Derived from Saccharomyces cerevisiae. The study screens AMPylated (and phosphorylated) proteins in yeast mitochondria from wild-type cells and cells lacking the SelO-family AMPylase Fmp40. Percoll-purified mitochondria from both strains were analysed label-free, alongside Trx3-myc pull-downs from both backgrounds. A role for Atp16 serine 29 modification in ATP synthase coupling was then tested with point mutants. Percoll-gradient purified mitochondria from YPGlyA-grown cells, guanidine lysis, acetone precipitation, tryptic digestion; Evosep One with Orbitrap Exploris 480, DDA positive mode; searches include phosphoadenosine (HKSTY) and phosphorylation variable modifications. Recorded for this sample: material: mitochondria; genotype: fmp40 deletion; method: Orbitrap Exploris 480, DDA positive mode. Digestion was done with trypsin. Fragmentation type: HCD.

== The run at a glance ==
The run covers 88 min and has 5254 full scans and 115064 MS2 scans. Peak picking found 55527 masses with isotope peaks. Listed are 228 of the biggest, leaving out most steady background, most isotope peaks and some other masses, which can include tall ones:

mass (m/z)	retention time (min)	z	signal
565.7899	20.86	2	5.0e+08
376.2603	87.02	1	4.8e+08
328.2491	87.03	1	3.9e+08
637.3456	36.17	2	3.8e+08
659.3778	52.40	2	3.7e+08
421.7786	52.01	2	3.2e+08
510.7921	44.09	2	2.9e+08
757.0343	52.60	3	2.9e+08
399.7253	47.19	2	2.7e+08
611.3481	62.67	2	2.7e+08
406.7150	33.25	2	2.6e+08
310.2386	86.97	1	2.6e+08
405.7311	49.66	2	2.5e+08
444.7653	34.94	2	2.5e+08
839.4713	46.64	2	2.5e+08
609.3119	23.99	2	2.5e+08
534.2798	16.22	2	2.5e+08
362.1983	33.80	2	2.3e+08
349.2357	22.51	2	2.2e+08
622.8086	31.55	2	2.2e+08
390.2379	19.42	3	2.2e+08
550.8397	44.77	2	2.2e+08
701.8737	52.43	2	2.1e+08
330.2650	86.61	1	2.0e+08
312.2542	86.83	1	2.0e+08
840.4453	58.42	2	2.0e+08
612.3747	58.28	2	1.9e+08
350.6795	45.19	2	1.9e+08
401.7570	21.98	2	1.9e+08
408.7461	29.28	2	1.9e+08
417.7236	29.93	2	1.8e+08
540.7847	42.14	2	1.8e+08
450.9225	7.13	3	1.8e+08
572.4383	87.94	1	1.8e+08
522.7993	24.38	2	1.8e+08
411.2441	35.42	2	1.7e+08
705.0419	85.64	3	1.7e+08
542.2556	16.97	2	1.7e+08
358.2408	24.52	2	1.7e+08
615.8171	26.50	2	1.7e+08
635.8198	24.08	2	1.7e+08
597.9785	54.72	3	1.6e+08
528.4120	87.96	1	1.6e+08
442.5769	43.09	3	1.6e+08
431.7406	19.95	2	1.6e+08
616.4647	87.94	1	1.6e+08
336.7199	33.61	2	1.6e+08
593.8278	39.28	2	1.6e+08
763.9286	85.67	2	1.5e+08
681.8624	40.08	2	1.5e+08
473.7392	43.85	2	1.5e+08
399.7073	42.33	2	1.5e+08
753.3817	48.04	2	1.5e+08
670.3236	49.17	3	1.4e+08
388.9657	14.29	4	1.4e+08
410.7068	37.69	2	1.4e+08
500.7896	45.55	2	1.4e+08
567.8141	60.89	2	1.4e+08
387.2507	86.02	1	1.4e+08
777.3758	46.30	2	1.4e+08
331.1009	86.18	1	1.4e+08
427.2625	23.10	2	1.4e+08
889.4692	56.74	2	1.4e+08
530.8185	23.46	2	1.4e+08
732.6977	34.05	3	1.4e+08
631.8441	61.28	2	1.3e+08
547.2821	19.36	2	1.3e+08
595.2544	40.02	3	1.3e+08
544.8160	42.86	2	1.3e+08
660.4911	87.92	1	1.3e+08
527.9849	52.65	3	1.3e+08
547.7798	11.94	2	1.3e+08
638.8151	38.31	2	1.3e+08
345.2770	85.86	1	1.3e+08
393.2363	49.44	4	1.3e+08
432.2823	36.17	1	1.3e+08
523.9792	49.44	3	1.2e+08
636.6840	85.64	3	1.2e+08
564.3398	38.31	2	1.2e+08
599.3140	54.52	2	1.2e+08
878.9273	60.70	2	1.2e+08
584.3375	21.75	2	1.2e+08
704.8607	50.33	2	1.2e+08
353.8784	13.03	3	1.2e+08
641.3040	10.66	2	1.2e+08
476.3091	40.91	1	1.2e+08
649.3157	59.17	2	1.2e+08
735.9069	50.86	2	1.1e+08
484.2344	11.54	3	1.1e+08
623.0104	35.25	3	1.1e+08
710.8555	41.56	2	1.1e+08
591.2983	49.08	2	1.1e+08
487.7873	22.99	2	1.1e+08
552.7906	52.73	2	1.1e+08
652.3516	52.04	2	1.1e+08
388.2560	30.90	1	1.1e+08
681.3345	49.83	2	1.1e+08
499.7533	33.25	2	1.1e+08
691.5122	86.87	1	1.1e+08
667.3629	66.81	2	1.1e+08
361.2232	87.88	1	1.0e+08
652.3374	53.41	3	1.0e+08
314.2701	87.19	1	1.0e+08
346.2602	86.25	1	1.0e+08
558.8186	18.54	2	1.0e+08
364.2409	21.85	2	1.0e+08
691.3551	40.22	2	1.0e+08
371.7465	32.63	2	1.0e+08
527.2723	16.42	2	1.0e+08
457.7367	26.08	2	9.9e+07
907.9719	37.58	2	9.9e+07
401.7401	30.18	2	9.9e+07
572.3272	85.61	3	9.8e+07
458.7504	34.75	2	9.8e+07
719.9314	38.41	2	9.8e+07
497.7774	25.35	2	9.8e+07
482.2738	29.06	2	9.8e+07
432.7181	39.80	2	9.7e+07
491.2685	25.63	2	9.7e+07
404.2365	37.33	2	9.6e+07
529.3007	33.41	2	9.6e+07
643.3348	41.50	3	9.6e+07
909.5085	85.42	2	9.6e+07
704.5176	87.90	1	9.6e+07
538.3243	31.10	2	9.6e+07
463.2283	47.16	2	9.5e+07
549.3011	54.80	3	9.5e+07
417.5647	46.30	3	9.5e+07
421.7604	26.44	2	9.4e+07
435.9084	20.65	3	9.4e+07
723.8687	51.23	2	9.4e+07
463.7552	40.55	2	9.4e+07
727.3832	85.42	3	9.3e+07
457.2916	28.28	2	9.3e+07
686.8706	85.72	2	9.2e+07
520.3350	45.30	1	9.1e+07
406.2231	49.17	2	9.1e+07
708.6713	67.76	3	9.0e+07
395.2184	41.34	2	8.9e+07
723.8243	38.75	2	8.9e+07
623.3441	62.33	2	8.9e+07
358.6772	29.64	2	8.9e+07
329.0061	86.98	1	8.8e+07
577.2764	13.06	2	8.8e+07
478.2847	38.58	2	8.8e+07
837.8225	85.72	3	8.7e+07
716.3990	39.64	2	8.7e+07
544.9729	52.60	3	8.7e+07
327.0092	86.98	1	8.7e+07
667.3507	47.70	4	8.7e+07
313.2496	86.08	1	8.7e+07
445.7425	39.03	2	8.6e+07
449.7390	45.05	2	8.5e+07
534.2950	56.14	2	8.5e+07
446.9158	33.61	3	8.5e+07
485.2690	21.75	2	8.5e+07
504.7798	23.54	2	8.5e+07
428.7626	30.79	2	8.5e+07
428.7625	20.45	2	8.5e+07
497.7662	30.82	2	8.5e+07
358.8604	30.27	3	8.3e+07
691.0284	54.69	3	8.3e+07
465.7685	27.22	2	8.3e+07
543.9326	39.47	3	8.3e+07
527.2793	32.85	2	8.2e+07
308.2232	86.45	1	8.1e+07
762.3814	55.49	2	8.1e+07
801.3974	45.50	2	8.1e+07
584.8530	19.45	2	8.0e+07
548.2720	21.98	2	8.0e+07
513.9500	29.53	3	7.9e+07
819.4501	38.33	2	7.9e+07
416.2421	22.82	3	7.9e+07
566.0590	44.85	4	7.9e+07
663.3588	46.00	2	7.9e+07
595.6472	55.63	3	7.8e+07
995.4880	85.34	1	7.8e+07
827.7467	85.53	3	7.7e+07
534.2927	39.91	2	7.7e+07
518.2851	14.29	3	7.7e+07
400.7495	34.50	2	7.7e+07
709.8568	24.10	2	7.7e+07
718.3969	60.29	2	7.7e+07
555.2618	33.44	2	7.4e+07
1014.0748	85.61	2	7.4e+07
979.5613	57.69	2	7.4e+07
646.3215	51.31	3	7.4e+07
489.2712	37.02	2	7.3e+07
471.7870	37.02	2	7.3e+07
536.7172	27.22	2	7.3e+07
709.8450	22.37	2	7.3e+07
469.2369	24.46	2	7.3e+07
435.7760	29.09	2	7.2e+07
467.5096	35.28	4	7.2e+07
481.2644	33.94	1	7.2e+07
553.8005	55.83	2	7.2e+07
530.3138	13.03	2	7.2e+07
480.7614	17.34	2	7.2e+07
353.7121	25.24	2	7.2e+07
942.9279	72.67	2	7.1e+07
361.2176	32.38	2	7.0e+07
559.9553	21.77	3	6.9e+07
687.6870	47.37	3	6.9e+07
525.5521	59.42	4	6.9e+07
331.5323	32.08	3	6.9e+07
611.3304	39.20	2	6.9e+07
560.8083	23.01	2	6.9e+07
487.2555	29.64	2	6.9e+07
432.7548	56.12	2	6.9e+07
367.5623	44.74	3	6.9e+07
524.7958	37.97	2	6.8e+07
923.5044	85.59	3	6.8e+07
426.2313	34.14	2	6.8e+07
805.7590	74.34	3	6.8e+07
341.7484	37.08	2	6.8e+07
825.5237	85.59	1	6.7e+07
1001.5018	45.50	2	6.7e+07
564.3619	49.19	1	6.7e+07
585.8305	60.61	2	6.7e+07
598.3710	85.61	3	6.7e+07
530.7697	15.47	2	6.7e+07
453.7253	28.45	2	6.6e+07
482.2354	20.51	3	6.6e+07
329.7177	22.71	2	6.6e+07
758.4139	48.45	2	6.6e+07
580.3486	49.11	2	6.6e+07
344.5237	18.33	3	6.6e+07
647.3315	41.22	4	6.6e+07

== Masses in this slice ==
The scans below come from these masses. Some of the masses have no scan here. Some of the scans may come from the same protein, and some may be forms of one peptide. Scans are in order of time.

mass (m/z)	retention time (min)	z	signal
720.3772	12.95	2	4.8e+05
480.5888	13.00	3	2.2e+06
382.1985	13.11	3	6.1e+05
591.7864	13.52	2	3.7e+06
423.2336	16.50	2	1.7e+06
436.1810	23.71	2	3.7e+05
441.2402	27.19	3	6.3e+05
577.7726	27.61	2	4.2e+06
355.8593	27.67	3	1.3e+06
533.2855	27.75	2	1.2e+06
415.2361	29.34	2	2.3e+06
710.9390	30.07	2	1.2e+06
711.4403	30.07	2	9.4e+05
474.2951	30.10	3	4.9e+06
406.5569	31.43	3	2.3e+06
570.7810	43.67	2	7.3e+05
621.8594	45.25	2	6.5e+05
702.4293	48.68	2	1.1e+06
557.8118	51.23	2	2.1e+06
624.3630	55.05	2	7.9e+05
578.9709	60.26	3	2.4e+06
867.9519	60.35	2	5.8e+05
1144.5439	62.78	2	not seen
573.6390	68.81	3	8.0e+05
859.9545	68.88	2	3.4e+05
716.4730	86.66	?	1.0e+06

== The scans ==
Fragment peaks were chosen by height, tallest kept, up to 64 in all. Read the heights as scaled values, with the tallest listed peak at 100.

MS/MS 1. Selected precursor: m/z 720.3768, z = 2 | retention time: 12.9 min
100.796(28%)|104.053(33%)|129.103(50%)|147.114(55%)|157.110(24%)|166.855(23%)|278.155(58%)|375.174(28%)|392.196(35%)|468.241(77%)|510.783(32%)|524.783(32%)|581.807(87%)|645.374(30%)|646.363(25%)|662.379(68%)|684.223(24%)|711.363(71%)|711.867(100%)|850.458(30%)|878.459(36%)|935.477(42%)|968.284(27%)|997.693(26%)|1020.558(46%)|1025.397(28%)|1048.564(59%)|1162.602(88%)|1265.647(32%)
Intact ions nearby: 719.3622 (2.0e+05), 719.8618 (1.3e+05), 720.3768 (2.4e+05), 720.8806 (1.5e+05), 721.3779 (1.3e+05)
Assigned peaks: y1 +K at 147.114; y2 +M at 278.155; y3 +N at 392.196; b6 at 662.379; b8 +SE at 878.459; b9 +G at 935.477; b9²⁺ at 468.241; b10 +L at 1048.564; b10²⁺ at 524.783; b11 +N at 1162.602; b11²⁺ at 581.807; y1-H2O at 129.103; y3-NH3 at 375.174; y12-H2O at 1265.647; a8 at 850.458; a10 at 1020.558; precursor-H2O²⁺ at 711.363; precursor-NH3²⁺ at 711.867; immonium M at 104.053
Match: RPSHAISEGLNMK
Confidence: high, 99%
From: Protoheme IX farnesyltransferase, mitochondrial (COX10, P21592)

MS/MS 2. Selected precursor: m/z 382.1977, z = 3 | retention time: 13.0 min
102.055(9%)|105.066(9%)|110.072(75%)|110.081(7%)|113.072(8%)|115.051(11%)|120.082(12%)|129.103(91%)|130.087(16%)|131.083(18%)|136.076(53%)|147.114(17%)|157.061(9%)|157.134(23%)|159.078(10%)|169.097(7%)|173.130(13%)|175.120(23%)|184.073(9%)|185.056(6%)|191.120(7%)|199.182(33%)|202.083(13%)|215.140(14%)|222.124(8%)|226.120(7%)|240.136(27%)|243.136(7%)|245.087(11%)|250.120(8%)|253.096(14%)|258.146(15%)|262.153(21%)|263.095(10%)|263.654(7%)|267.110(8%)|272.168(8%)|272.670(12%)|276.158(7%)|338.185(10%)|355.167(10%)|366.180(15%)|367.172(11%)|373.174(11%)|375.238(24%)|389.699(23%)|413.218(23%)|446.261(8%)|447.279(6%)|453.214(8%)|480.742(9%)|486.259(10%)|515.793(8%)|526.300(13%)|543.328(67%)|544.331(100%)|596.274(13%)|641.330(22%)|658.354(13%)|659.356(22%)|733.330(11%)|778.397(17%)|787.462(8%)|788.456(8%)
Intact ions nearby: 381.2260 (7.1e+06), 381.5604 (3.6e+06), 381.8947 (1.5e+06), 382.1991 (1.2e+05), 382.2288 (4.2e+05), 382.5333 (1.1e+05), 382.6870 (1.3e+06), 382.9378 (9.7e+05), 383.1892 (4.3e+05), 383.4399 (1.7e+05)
Assigned peaks: nothing assigned
Match: unknown

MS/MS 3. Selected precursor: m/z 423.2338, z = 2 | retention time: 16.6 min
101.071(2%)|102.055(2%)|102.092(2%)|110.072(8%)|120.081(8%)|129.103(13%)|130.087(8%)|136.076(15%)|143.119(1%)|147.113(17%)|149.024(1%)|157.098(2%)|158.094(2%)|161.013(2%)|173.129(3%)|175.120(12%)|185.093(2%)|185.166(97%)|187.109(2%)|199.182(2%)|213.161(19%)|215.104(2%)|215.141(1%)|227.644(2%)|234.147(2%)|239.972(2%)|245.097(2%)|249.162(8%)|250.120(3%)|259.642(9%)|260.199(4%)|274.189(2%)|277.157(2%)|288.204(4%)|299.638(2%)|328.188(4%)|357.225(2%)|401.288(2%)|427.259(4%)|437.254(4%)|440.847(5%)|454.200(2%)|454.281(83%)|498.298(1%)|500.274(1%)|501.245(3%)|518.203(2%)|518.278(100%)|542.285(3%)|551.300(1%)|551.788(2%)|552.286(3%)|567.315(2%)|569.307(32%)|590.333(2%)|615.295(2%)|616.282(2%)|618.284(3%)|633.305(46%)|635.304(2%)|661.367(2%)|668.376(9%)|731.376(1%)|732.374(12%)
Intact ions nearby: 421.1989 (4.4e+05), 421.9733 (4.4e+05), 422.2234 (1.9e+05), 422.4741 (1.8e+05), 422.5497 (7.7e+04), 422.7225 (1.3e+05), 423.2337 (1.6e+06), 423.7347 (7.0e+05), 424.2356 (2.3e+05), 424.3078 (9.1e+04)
Assigned peaks: y1 +R at 175.120; y2 +V at 274.189; y4 +PM[Oxidation] at 518.278; y4²⁺ at 259.642; y5 +D at 633.305; y6 +V at 732.374; b2 +LV at 213.161; b3 +D at 328.188; y1-NH3 at 158.094; y3-CH4SO at 357.225; y4-CH4SO at 454.281; y4-CH4SO²⁺ at 227.644; y5-CH4SO at 569.307; y5-H2O at 615.295; y5-NH3 at 616.282; y6-CH4SO at 668.376; a2 at 185.166; internal VD-CO at 187.109; internal VD at 215.104; internal PM[Oxidation] at 245.097
Match: LVDPM[Oxidation]VR
Confidence: high, 99%
From: Protoheme IX farnesyltransferase, mitochondrial (COX10, P21592)

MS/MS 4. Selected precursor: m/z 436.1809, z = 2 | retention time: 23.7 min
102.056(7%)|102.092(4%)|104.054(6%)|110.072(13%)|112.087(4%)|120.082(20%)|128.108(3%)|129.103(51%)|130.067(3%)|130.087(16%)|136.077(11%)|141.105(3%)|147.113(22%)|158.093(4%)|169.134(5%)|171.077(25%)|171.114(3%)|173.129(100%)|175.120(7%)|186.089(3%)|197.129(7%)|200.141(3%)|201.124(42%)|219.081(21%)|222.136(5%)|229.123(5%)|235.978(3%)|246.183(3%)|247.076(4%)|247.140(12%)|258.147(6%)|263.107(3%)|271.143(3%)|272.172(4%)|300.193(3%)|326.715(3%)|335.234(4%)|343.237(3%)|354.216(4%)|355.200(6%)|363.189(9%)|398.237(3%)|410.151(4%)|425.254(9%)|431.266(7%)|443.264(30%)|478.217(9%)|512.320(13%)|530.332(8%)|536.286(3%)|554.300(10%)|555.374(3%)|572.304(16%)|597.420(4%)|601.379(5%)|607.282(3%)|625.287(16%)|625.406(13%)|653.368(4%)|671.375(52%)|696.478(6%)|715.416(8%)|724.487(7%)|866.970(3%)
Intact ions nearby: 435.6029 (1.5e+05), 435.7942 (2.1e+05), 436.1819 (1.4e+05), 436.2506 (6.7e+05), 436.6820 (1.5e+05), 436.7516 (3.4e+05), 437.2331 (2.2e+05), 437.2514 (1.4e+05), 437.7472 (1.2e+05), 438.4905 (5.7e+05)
Assigned peaks: y1 +K at 147.113; y3 +SE at 363.189; y4 +D at 478.217; y5 +F at 625.287; b2 +DM at 247.076; y1-H2O at 129.103; y1-NH3 at 130.087; y2-H2O at 258.147; a2 at 219.081; immonium E at 102.056; immonium M at 104.054; immonium F at 120.082
Match: DMFDSEK
Confidence: low, 60%
Other candidates: another sequence or form (low, 40%)
From: Mitochondrial ATPase complex subunit ATP10 (ATP10, P18496), if the peptide is right

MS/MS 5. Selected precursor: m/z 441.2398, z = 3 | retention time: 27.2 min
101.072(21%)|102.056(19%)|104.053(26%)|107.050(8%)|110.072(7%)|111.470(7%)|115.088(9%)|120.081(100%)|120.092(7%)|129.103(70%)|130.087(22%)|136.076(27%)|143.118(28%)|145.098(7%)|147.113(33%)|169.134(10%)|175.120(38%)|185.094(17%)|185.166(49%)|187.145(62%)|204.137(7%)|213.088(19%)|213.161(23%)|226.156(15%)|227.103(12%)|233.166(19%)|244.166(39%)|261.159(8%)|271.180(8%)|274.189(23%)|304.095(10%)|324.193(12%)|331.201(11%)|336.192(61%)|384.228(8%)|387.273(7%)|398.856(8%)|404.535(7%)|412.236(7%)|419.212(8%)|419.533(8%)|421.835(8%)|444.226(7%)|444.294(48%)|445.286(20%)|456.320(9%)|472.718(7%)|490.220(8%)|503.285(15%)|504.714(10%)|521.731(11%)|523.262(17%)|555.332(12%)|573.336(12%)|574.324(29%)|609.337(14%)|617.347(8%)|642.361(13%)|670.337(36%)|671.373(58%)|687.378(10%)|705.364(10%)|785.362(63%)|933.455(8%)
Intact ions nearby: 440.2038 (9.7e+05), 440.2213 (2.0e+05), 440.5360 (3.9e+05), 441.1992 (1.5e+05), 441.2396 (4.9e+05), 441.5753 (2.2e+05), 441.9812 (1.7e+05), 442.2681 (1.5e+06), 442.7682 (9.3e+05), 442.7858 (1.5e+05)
Assigned peaks: y1 +K at 147.113; y2 +P at 244.166; y3 +S at 331.201; y5 +TA at 503.285; y6 +A at 574.324; y7 +M at 705.364; y9 +PM at 933.455; b2 +FL at 261.159; b5 +KPM at 617.347; y1-H2O at 129.103; y1-NH3 at 130.087; y2-H2O at 226.156; y4-H2O at 384.228; a2 at 233.166; immonium M at 104.053; immonium F at 120.081
Match: FLKPMMATASPK
Confidence: high, 99%
From: Mitochondrial ATPase complex subunit ATP10 (ATP10, P18496)

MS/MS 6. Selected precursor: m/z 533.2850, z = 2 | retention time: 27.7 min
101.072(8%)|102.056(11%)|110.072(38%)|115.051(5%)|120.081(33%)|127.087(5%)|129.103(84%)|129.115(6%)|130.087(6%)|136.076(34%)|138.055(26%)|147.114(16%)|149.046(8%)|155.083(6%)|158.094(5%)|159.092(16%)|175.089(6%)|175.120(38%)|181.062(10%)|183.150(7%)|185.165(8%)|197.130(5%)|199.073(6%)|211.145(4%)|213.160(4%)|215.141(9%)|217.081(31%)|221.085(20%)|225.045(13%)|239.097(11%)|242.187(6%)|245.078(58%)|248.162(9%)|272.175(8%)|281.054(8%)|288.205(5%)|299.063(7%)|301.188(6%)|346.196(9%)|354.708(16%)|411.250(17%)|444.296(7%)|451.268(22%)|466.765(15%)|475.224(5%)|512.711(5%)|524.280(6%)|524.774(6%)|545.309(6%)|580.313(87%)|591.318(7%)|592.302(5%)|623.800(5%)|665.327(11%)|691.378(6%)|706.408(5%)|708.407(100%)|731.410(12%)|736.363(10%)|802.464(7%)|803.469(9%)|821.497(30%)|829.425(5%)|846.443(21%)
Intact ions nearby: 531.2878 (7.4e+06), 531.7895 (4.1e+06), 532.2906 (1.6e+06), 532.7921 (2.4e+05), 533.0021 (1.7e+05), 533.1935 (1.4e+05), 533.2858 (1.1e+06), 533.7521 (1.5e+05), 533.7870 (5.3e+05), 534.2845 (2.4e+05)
Assigned peaks: y1 +R at 175.120; y2 +L at 288.205; y3 +Y at 451.268; y4 +E at 580.313; y5 +K at 708.407; y5²⁺ at 354.708; y6 +I at 821.497; y6²⁺ at 411.250; b2 +DE at 245.078; y1-NH3 at 158.094; y5-NH3 at 691.378; y5-NH3²⁺ at 346.196; y7-H2O²⁺ at 466.765; a2 at 217.081; precursor-H2O²⁺ at 524.280; precursor-NH3²⁺ at 524.774; internal IK at 242.187; immonium E at 102.056; immonium R at 129.115; immonium Y at 136.076
Match: DEIKEYLR
Confidence: high, 99%
From: Maintenance of telomere capping protein 3, mitochondrial (MTC3, P53077)

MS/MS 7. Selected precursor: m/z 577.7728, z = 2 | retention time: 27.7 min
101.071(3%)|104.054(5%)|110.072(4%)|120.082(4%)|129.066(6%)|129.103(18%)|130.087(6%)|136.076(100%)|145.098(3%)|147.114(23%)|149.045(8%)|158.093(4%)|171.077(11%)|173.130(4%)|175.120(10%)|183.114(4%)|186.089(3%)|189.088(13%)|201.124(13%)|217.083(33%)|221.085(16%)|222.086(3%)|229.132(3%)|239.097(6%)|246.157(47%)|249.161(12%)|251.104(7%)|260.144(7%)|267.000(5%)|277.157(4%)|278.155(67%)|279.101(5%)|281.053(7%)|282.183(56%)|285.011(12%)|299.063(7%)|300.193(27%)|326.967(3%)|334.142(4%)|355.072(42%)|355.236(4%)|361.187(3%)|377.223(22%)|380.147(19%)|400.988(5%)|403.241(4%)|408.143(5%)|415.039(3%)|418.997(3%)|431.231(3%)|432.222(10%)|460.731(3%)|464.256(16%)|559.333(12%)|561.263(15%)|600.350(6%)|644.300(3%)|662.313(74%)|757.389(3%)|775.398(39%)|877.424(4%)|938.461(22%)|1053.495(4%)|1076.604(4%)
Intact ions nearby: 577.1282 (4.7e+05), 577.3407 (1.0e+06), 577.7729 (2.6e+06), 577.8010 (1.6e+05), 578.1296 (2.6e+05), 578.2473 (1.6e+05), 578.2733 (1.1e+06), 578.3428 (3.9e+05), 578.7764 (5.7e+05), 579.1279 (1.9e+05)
Assigned peaks: y1 +R at 175.120; y2 +A at 246.157; y3 +D at 361.187; y4 +A at 432.222; y5 +E at 561.263; y6 +T at 662.313; y7 +L at 775.398; y8 +Y at 938.461; y9 +D at 1053.495; b2 +TD at 217.083; b3 +Y at 380.147; y1-NH3 at 158.093; y2-NH3 at 229.132; y6-H2O at 644.300; y7-H2O at 757.389; y8-H2O²⁺ at 460.731; a2 at 189.088; internal YL-CO at 249.161; internal DY-CO at 251.104; internal YL at 277.157; internal DY at 279.101; immonium Y at 136.076
Match: TDYLTEADAR
Confidence: high, 99%
From: Mitochondrial ATPase complex subunit ATP10 (ATP10, P18496)

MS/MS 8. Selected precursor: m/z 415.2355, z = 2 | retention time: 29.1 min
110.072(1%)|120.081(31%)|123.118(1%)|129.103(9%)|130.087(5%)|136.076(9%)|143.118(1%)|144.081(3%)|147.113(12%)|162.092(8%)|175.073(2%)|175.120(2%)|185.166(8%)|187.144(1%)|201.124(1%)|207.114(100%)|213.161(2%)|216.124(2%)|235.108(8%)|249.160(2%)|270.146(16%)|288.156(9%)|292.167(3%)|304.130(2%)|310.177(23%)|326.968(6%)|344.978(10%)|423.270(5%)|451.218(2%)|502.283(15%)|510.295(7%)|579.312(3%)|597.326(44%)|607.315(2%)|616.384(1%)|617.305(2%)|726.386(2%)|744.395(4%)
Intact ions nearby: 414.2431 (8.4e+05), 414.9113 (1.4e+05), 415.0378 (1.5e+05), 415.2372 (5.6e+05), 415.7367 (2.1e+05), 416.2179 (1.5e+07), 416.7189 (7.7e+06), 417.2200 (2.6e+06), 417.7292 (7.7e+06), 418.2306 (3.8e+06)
Against scan 3, the neutral mass is about 16.00 Da lighter. Shared peaks include scan 3's b2 and y1. Shifted by that mass: scan 3's y4 to 502.283, y5 to 617.305.
Assigned peaks: y1 +R at 175.120; y4 +PMV at 502.283; y5 +D at 617.305; b2 +LV at 213.161; b3-H2O at 310.177; a2 at 185.166
Match: LVDPMVR
Confidence: fairly high, 90%
From: Protoheme IX farnesyltransferase, mitochondrial (COX10, P21592)

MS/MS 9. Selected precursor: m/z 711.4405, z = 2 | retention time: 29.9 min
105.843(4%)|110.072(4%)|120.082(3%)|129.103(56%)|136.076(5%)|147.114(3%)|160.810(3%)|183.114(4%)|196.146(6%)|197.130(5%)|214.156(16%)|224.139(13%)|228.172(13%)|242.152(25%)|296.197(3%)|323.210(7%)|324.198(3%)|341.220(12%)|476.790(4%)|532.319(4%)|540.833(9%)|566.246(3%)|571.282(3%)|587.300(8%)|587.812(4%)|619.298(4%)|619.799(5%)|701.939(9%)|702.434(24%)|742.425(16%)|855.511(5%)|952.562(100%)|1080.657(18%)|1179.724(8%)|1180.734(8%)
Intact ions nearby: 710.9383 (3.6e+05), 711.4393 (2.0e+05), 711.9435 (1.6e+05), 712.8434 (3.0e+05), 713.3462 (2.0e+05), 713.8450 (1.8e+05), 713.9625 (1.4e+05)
Assigned peaks: y7 at 742.425; y8 +I at 855.511; y9 +P at 952.562; y9²⁺ at 476.790; y10 +K at 1080.657; y10²⁺ at 540.833; y11 +V at 1179.724; b2 +QL at 242.152; b3 +V at 341.220; y10-NH3²⁺ at 532.319; b2-H2O at 224.139; b3-H2O at 323.210; a2 at 214.156; precursor-H2O²⁺ at 701.939; internal VK at 228.172; precursor-H2O²⁺ iso1 at 702.434; y11 iso1 at 1180.734
Match: QLVKPIGLTQAPR isolated at M+1
Confidence: fairly high, 90%
From: Mitochondrial ATPase complex subunit ATP10 (ATP10, P18496)

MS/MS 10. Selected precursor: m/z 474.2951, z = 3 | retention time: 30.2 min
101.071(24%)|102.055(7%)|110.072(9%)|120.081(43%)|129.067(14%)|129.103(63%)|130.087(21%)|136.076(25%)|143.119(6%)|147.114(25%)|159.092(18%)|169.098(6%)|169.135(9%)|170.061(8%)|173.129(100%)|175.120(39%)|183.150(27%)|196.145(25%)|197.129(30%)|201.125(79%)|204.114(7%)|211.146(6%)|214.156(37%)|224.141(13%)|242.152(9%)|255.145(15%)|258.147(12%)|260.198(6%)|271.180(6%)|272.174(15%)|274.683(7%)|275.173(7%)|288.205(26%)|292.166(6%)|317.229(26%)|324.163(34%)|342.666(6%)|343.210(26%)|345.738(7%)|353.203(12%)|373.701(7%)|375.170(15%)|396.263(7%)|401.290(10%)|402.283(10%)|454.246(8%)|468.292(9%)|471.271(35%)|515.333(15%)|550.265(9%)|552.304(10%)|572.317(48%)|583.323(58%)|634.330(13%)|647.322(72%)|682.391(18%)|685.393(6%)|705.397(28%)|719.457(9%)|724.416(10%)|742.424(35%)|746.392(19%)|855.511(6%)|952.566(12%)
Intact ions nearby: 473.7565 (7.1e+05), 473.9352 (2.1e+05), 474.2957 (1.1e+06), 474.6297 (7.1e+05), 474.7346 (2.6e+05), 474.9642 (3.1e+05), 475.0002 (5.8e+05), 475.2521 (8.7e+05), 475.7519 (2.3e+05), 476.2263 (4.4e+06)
Assigned peaks: y1 +R at 175.120; y2 +P at 272.174; y3 +A at 343.210; y4 +Q at 471.271; y5 +T at 572.317; y7 +GL at 742.424; y8 +I at 855.511; y9 +P at 952.566; b2 +QL at 242.152; y2-NH3 at 255.145; y4-NH3 at 454.246; y7-H2O at 724.416; b2-H2O at 224.141; b5-H2O²⁺ at 274.683; b5-NH3²⁺ at 275.173; b7-NH3 at 719.457; a1 at 101.071; a2 at 214.156; precursor-H2O³⁺ at 468.292; internal KPIG at 396.263
Match: QLVKPIGLTQAPR
Confidence: high, 99%
From: Mitochondrial ATPase complex subunit ATP10 (ATP10, P18496)

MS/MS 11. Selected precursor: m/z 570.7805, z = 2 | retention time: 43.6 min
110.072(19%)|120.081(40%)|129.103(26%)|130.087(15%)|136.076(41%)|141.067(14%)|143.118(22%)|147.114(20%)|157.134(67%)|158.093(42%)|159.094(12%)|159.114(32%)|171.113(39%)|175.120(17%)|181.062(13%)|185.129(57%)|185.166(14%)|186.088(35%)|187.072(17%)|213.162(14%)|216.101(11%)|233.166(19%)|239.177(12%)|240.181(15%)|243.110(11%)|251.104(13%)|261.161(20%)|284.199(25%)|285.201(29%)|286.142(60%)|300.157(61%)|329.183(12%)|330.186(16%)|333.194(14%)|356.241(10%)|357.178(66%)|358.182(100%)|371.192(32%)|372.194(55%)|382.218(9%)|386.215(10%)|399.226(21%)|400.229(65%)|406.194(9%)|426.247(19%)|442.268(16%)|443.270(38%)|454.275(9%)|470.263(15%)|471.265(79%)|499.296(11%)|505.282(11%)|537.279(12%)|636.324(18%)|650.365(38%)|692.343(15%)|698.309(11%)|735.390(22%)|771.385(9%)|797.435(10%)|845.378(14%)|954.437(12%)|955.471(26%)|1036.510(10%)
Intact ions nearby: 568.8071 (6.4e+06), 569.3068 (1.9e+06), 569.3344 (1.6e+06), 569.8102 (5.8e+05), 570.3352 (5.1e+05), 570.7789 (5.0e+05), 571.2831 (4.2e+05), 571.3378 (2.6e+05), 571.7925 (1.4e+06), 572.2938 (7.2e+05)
Assigned peaks: y1 +K at 147.114; y2 +W at 333.194; y4 +TA at 505.282; y5 +M at 636.324; y6 +V at 735.390; y8 +GY at 955.471; b2 +NA at 186.088; b3 +G at 243.110; y1-H2O at 129.103; y1-NH3 at 130.087; a2 at 158.093; immonium Y at 136.076; immonium W at 159.094
Match: NAGYVMTAWK
Confidence: high, 99%
From: Protoheme IX farnesyltransferase, mitochondrial (COX10, P21592)

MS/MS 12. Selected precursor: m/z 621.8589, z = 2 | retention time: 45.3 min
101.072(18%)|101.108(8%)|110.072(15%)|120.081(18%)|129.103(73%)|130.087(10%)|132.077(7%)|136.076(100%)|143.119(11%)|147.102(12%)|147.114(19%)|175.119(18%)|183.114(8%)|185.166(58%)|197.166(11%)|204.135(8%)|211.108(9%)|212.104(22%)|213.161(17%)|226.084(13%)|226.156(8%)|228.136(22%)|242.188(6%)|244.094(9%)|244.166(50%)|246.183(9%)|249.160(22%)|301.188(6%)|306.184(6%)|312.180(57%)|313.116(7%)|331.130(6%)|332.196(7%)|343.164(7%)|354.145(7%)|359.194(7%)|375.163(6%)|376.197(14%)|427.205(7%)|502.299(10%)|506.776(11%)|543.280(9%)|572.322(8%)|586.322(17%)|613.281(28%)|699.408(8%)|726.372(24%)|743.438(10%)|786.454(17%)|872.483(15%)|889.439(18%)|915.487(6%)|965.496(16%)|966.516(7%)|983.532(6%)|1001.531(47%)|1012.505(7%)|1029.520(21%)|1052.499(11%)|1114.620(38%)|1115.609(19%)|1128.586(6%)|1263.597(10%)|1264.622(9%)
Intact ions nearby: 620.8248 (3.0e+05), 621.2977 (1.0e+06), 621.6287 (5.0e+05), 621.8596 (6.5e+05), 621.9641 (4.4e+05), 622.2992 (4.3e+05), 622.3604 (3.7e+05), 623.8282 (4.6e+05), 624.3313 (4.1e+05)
Assigned peaks: y4 at 502.299; y6 +QL at 743.438; y7 +E at 872.483; y8 +E at 1001.531; y9 +L at 1114.620; b2 +KL at 242.188; b8²⁺ at 506.776; y2-H2O at 213.161; y8-H2O at 983.532; a1 at 101.108; immonium Q at 101.072
Match: KLEEQLRDLV
Confidence: fairly high, 90%
From: Maintenance of telomere capping protein 3, mitochondrial (MTC3, P53077)

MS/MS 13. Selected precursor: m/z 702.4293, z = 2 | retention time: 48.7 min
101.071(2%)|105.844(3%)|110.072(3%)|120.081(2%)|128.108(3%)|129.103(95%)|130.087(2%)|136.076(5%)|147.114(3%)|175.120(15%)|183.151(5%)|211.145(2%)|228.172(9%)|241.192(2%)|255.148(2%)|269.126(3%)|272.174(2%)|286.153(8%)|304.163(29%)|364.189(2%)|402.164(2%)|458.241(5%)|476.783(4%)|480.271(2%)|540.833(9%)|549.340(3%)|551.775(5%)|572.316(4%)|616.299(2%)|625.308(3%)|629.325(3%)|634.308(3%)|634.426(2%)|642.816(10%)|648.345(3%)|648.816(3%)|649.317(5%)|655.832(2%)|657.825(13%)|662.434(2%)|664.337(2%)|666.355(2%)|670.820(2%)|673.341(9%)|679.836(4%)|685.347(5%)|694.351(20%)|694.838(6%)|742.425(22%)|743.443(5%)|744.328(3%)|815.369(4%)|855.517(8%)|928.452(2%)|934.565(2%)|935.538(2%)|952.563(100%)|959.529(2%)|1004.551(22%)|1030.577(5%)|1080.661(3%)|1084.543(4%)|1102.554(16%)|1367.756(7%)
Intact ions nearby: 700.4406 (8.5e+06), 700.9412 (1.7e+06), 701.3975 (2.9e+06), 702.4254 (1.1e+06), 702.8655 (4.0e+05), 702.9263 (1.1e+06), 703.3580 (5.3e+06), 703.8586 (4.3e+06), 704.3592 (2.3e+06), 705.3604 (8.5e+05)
Relative to scan 10, this peptide measures about 17.02 Da lighter. The peaks in common include that scan's y1, y2, y5, y7, y8 and y9.
Assigned peaks: y1 +R at 175.120; y2 +P at 272.174; y5 +TQA at 572.316; y7 +GL at 742.425; y8 +I at 855.517; y9 +P at 952.563; y9²⁺ at 476.783; y10 +K at 1080.661; y10²⁺ at 540.833; b5 at 549.340; b6 +I at 662.434; y2-NH3 at 255.148; y9-H2O at 934.565; y9-NH3 at 935.538; immonium Q at 101.071
Match: [Gln->pyro-Glu]-QLVKPIGLTQAPR
Confidence: fairly high, 90%
From: Mitochondrial ATPase complex subunit ATP10 (ATP10, P18496)

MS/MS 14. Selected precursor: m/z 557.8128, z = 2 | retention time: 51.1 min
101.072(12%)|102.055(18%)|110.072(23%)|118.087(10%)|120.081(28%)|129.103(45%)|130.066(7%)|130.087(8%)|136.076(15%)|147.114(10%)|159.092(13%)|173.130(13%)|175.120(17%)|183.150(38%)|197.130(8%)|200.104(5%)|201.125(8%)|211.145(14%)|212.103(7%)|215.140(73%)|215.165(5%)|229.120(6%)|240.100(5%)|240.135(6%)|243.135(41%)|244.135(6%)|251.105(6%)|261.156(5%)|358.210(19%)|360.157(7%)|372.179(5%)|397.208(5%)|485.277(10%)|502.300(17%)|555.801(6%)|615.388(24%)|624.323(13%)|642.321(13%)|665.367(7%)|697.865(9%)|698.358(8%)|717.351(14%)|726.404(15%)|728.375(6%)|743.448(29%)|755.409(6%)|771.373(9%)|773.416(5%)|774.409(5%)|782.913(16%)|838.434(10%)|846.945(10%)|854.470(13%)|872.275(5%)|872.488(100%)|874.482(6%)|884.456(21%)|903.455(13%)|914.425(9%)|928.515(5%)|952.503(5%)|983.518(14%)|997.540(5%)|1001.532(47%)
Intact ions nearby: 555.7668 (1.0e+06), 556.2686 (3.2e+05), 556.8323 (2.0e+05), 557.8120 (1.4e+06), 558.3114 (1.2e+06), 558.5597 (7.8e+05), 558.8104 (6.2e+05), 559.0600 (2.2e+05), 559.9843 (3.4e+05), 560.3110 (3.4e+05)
Compared with scan 12, the neutral mass is about 128.09 Da lighter. Recurring here: scan 12's y4, y6, y7 and y8.
Assigned peaks: y1 +V at 118.087; y4 +RDL at 502.300; y5 +L at 615.388; y6 +Q at 743.448; y7 +E at 872.488; y8 +E at 1001.532; b2 +LE at 243.135; b3 +E at 372.179; b7 at 884.456; b8 +L at 997.540; y4-NH3 at 485.277; y7-H2O at 854.470; y8-H2O at 983.518; a2 at 215.140; internal DL-CO at 201.125; internal DL at 229.120; immonium Q at 101.072; immonium E at 102.055
Match: LEEQLRDLV
Confidence: high, 99%
From: Maintenance of telomere capping protein 3, mitochondrial (MTC3, P53077)

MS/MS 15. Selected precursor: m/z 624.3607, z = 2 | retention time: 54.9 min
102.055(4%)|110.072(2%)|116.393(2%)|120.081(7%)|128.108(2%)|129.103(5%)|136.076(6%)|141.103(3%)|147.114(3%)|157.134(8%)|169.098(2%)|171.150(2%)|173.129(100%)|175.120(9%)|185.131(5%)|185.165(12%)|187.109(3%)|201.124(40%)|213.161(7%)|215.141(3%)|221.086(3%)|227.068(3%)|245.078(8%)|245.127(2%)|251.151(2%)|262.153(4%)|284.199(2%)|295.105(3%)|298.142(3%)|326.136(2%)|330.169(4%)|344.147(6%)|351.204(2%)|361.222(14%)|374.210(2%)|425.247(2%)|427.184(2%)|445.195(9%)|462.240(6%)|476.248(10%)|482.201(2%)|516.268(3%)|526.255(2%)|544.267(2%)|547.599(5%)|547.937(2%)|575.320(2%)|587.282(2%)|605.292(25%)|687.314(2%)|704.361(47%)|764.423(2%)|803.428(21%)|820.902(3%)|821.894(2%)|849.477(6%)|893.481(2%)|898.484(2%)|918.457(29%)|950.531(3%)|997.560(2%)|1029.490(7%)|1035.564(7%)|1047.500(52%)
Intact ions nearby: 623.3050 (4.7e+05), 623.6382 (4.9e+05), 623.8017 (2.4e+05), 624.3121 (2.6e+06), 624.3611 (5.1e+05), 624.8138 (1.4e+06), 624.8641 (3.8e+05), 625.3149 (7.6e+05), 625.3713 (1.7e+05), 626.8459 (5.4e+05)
Assigned peaks: y1 +K at 147.114; y4 +PSM at 462.240; y5 +I at 575.320; y9 at 1035.564; b2 +IV at 213.161; y1-H2O at 129.103; a2 at 185.165; immonium Y at 136.076
Match: IVSPYIIPSMK
Confidence: fairly high, 90%
From: Cytochrome b mRNA maturase bI2 (BI2, P03873)
Probably mixed in: SIEDVVEDVSR (2+), giving y1 at 175.120; b2 at 201.124; y2 at 262.153; b3 at 330.169; y3 at 361.222; b4 at 445.195; y4 at 476.248; b5 at 544.267; y5 at 605.292; y6 at 704.361; y7 at 803.428; y8 at 918.457; y9 at 1047.500

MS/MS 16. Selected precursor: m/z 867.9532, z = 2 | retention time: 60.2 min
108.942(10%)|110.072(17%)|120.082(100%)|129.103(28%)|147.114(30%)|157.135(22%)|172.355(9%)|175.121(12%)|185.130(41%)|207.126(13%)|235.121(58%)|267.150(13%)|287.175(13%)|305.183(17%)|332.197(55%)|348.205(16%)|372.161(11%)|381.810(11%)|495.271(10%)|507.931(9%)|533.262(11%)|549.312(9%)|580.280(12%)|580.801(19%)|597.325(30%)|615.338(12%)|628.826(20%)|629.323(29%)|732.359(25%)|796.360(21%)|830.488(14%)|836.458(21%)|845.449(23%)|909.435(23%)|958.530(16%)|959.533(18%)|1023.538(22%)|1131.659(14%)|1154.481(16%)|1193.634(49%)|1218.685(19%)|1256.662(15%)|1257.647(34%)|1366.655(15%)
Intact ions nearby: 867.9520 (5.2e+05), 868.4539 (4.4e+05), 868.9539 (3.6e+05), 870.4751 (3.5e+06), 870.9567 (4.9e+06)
Assigned peaks: y1 +K at 147.114; y3 +GT at 305.183; y8 at 796.360; y9 +I at 909.435; y12 +PHL at 1256.662; y12²⁺ at 628.826; b2 +AL at 185.130; b3 +F at 332.197; b10²⁺ at 549.312; y1-H2O at 129.103; y3-H2O at 287.175; y8-CH4SO at 732.359; y10-CH4SO at 958.530; a2 at 157.135; internal PHL at 348.205; internal FPHL at 495.271; immonium H at 110.072; immonium F at 120.082; y12²⁺ iso1 at 629.323; y10-CH4SO iso1 at 959.533
Match: ALFFPHLIGTAM[Oxidation]DGTK
Confidence: high, 99%
From: Mitochondrial ATPase complex subunit ATP10 (ATP10, P18496)

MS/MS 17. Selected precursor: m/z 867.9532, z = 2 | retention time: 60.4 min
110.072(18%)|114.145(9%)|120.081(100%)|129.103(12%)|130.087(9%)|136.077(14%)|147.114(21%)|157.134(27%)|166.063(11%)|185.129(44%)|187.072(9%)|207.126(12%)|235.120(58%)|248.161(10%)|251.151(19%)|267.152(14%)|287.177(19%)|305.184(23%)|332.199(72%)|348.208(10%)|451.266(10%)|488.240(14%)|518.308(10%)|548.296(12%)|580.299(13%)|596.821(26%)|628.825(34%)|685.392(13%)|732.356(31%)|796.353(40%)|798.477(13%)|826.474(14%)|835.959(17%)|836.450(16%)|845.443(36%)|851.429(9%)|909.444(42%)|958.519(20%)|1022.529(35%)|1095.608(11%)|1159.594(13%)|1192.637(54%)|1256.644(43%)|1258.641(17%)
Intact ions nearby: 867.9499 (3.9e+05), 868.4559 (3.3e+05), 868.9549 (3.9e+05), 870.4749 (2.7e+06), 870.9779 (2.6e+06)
The same precursor as scan 16 and at about the same time. Recurring here: that scan's b2, b3, y1, y3, y8, y9, y12 and y12²⁺.
Assigned peaks: y1 +K at 147.114; y2 +T at 248.161; y3 +G at 305.184; y8 at 796.353; y9 +I at 909.444; y10 +L at 1022.529; y11 +H at 1159.594; y11²⁺ at 580.299; y12 +P at 1256.644; y12²⁺ at 628.825; b2 +AL at 185.129; b3 +F at 332.199; b7 at 826.474; y1-H2O at 129.103; y1-NH3 at 130.087; y3-H2O at 287.177; y8-CH4SO at 732.356; y9-CH4SO at 845.443; y11-CH4SO²⁺ at 548.296; y12-CH4SO at 1192.637; a2 at 157.134; a7 at 798.477; precursor-CH4SO²⁺ at 835.959; internal PH-CO at 207.126; internal PH at 235.120; internal HL at 251.151; internal PHL at 348.208; immonium H at 110.072; immonium F at 120.081
Match: ALFFPHLIGTAM[Oxidation]DGTK
Confidence: high, 99%
From: Mitochondrial ATPase complex subunit ATP10 (ATP10, P18496)

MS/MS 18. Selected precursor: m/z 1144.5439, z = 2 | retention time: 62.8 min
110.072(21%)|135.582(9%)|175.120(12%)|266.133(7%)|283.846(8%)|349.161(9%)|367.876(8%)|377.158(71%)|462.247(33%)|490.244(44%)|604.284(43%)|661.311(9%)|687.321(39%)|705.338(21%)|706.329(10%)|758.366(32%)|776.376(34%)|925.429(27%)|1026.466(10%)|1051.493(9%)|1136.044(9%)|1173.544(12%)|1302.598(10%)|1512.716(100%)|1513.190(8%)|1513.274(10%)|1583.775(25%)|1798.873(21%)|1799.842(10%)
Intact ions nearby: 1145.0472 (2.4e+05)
Assigned peaks: y1 +R at 175.120; y8 at 925.429; y9 +T at 1026.466; y10 +F at 1173.544; y11 +E at 1302.598; y13 +PI at 1512.716; y14 +A at 1583.775; y16 +NT at 1798.873; b3 +[Gln->pyro-Glu]-QQH at 377.158; b4 +I at 490.244; b5 +N at 604.284; b6 +T at 705.338; b7 +A at 776.376; b6-H2O at 687.321; b7-H2O at 758.366; a3 at 349.161; a4 at 462.247; precursor-NH3²⁺ at 1136.044; immonium H at 110.072
Match: [Gln->pyro-Glu]-QQHINTAPIEFTPNFGYGDR
Confidence: high, 99%
From: Protoheme IX farnesyltransferase, mitochondrial (COX10, P21592)

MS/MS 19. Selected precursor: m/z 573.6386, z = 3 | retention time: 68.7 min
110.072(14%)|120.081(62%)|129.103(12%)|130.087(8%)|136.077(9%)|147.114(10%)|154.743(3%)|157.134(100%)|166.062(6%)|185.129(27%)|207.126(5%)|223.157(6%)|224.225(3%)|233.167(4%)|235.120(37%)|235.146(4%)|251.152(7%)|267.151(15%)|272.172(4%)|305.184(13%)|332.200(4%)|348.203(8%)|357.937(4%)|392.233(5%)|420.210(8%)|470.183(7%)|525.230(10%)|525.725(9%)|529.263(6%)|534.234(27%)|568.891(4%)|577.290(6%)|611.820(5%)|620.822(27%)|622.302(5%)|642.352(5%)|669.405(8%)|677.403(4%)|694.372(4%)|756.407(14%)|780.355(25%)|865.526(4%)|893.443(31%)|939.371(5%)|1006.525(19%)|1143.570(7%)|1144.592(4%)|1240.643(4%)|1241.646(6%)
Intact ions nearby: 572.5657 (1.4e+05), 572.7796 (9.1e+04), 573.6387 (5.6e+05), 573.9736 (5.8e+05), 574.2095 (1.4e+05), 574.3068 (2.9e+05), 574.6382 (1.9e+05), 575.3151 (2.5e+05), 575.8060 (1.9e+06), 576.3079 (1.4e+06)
Relative to scan 16, this peptide measures about 16.00 Da lighter. The peaks in common include that scan's b2, b3, y1 and y3. Shifted by that mass, divided by the ion's charge: that scan's y8 to 780.355, y9 to 893.443, y12 to 1240.643, y12²⁺ to 620.822.
Assigned peaks: y1 +K at 147.114; y3 +GT at 305.184; y4 +D at 420.210; y8 at 780.355; y9 +I at 893.443; y10 +L at 1006.525; y11 +H at 1143.570; y12 +P at 1240.643; y12²⁺ at 620.822; b2 +AL at 185.129; b3 +F at 332.200; y1-H2O at 129.103; y1-NH3 at 130.087; y12-H2O²⁺ at 611.820; a2 at 157.134; internal PH-CO at 207.126; internal HL-CO at 223.157; internal PH at 235.120; internal HL at 251.152; internal PHL at 348.203; immonium H at 110.072; immonium F at 120.081; y12 iso1 at 1241.646
Match: ALFFPHLIGTAMDGTK
Confidence: high, 99%
From: Mitochondrial ATPase complex subunit ATP10 (ATP10, P18496)

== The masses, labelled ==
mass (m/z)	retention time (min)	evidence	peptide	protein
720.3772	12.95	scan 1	RPSHAISEGLNMK	COX10
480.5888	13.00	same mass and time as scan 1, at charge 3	RPSHAISEGLNMK	COX10
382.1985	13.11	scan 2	unassigned	-
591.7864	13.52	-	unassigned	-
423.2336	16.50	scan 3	LVDPM[Oxidation]VR	COX10
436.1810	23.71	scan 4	DMFDSEK (uncertain)	ATP10, if the peptide is right
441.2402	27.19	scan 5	FLKPMMATASPK	ATP10
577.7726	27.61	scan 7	TDYLTEADAR	ATP10
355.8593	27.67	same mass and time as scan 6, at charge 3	DEIKEYLR	MTC3
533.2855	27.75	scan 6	DEIKEYLR	MTC3
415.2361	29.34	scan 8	LVDPMVR	COX10
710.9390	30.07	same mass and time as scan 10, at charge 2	QLVKPIGLTQAPR	ATP10
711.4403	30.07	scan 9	QLVKPIGLTQAPR isolated at M+1	ATP10
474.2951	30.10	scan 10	QLVKPIGLTQAPR	ATP10
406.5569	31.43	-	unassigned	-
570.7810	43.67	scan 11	NAGYVMTAWK	COX10
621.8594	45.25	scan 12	KLEEQLRDLV	MTC3
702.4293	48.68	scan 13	[Gln->pyro-Glu]-QLVKPIGLTQAPR	ATP10
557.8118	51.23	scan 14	LEEQLRDLV	MTC3
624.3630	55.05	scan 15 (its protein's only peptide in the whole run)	IVSPYIIPSMK	BI2 (rests on one peptide)
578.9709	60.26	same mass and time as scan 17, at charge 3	ALFFPHLIGTAM[Oxidation]DGTK	ATP10
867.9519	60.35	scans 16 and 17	ALFFPHLIGTAM[Oxidation]DGTK	ATP10
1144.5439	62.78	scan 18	[Gln->pyro-Glu]-QQHINTAPIEFTPNFGYGDR	COX10
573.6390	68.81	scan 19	ALFFPHLIGTAMDGTK	ATP10
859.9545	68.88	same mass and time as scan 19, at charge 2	ALFFPHLIGTAMDGTK	ATP10
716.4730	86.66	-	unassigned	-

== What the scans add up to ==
- Scans 1, 3, 8, 11 and 18: 4 peptides of Protoheme IX farnesyltransferase, mitochondrial (COX10, P21592). These scans cover residues 54-73, 117-123, 127-139 and 331-340 of its 462 residues.
- Scans 5, 7, 9, 10, 13, 16, 17 and 19: 4 peptides of Mitochondrial ATPase complex subunit ATP10 (ATP10, P18496). These scans cover residues 22-33, 39-51, 113-128 and 169-178 of its 279 residues. Scan 4 may belong here too.
- Scans 6, 12 and 14: 3 peptides of Maintenance of telomere capping protein 3, mitochondrial (MTC3, P53077). These scans cover residues 41-48 and 114-123 of its 123 residues.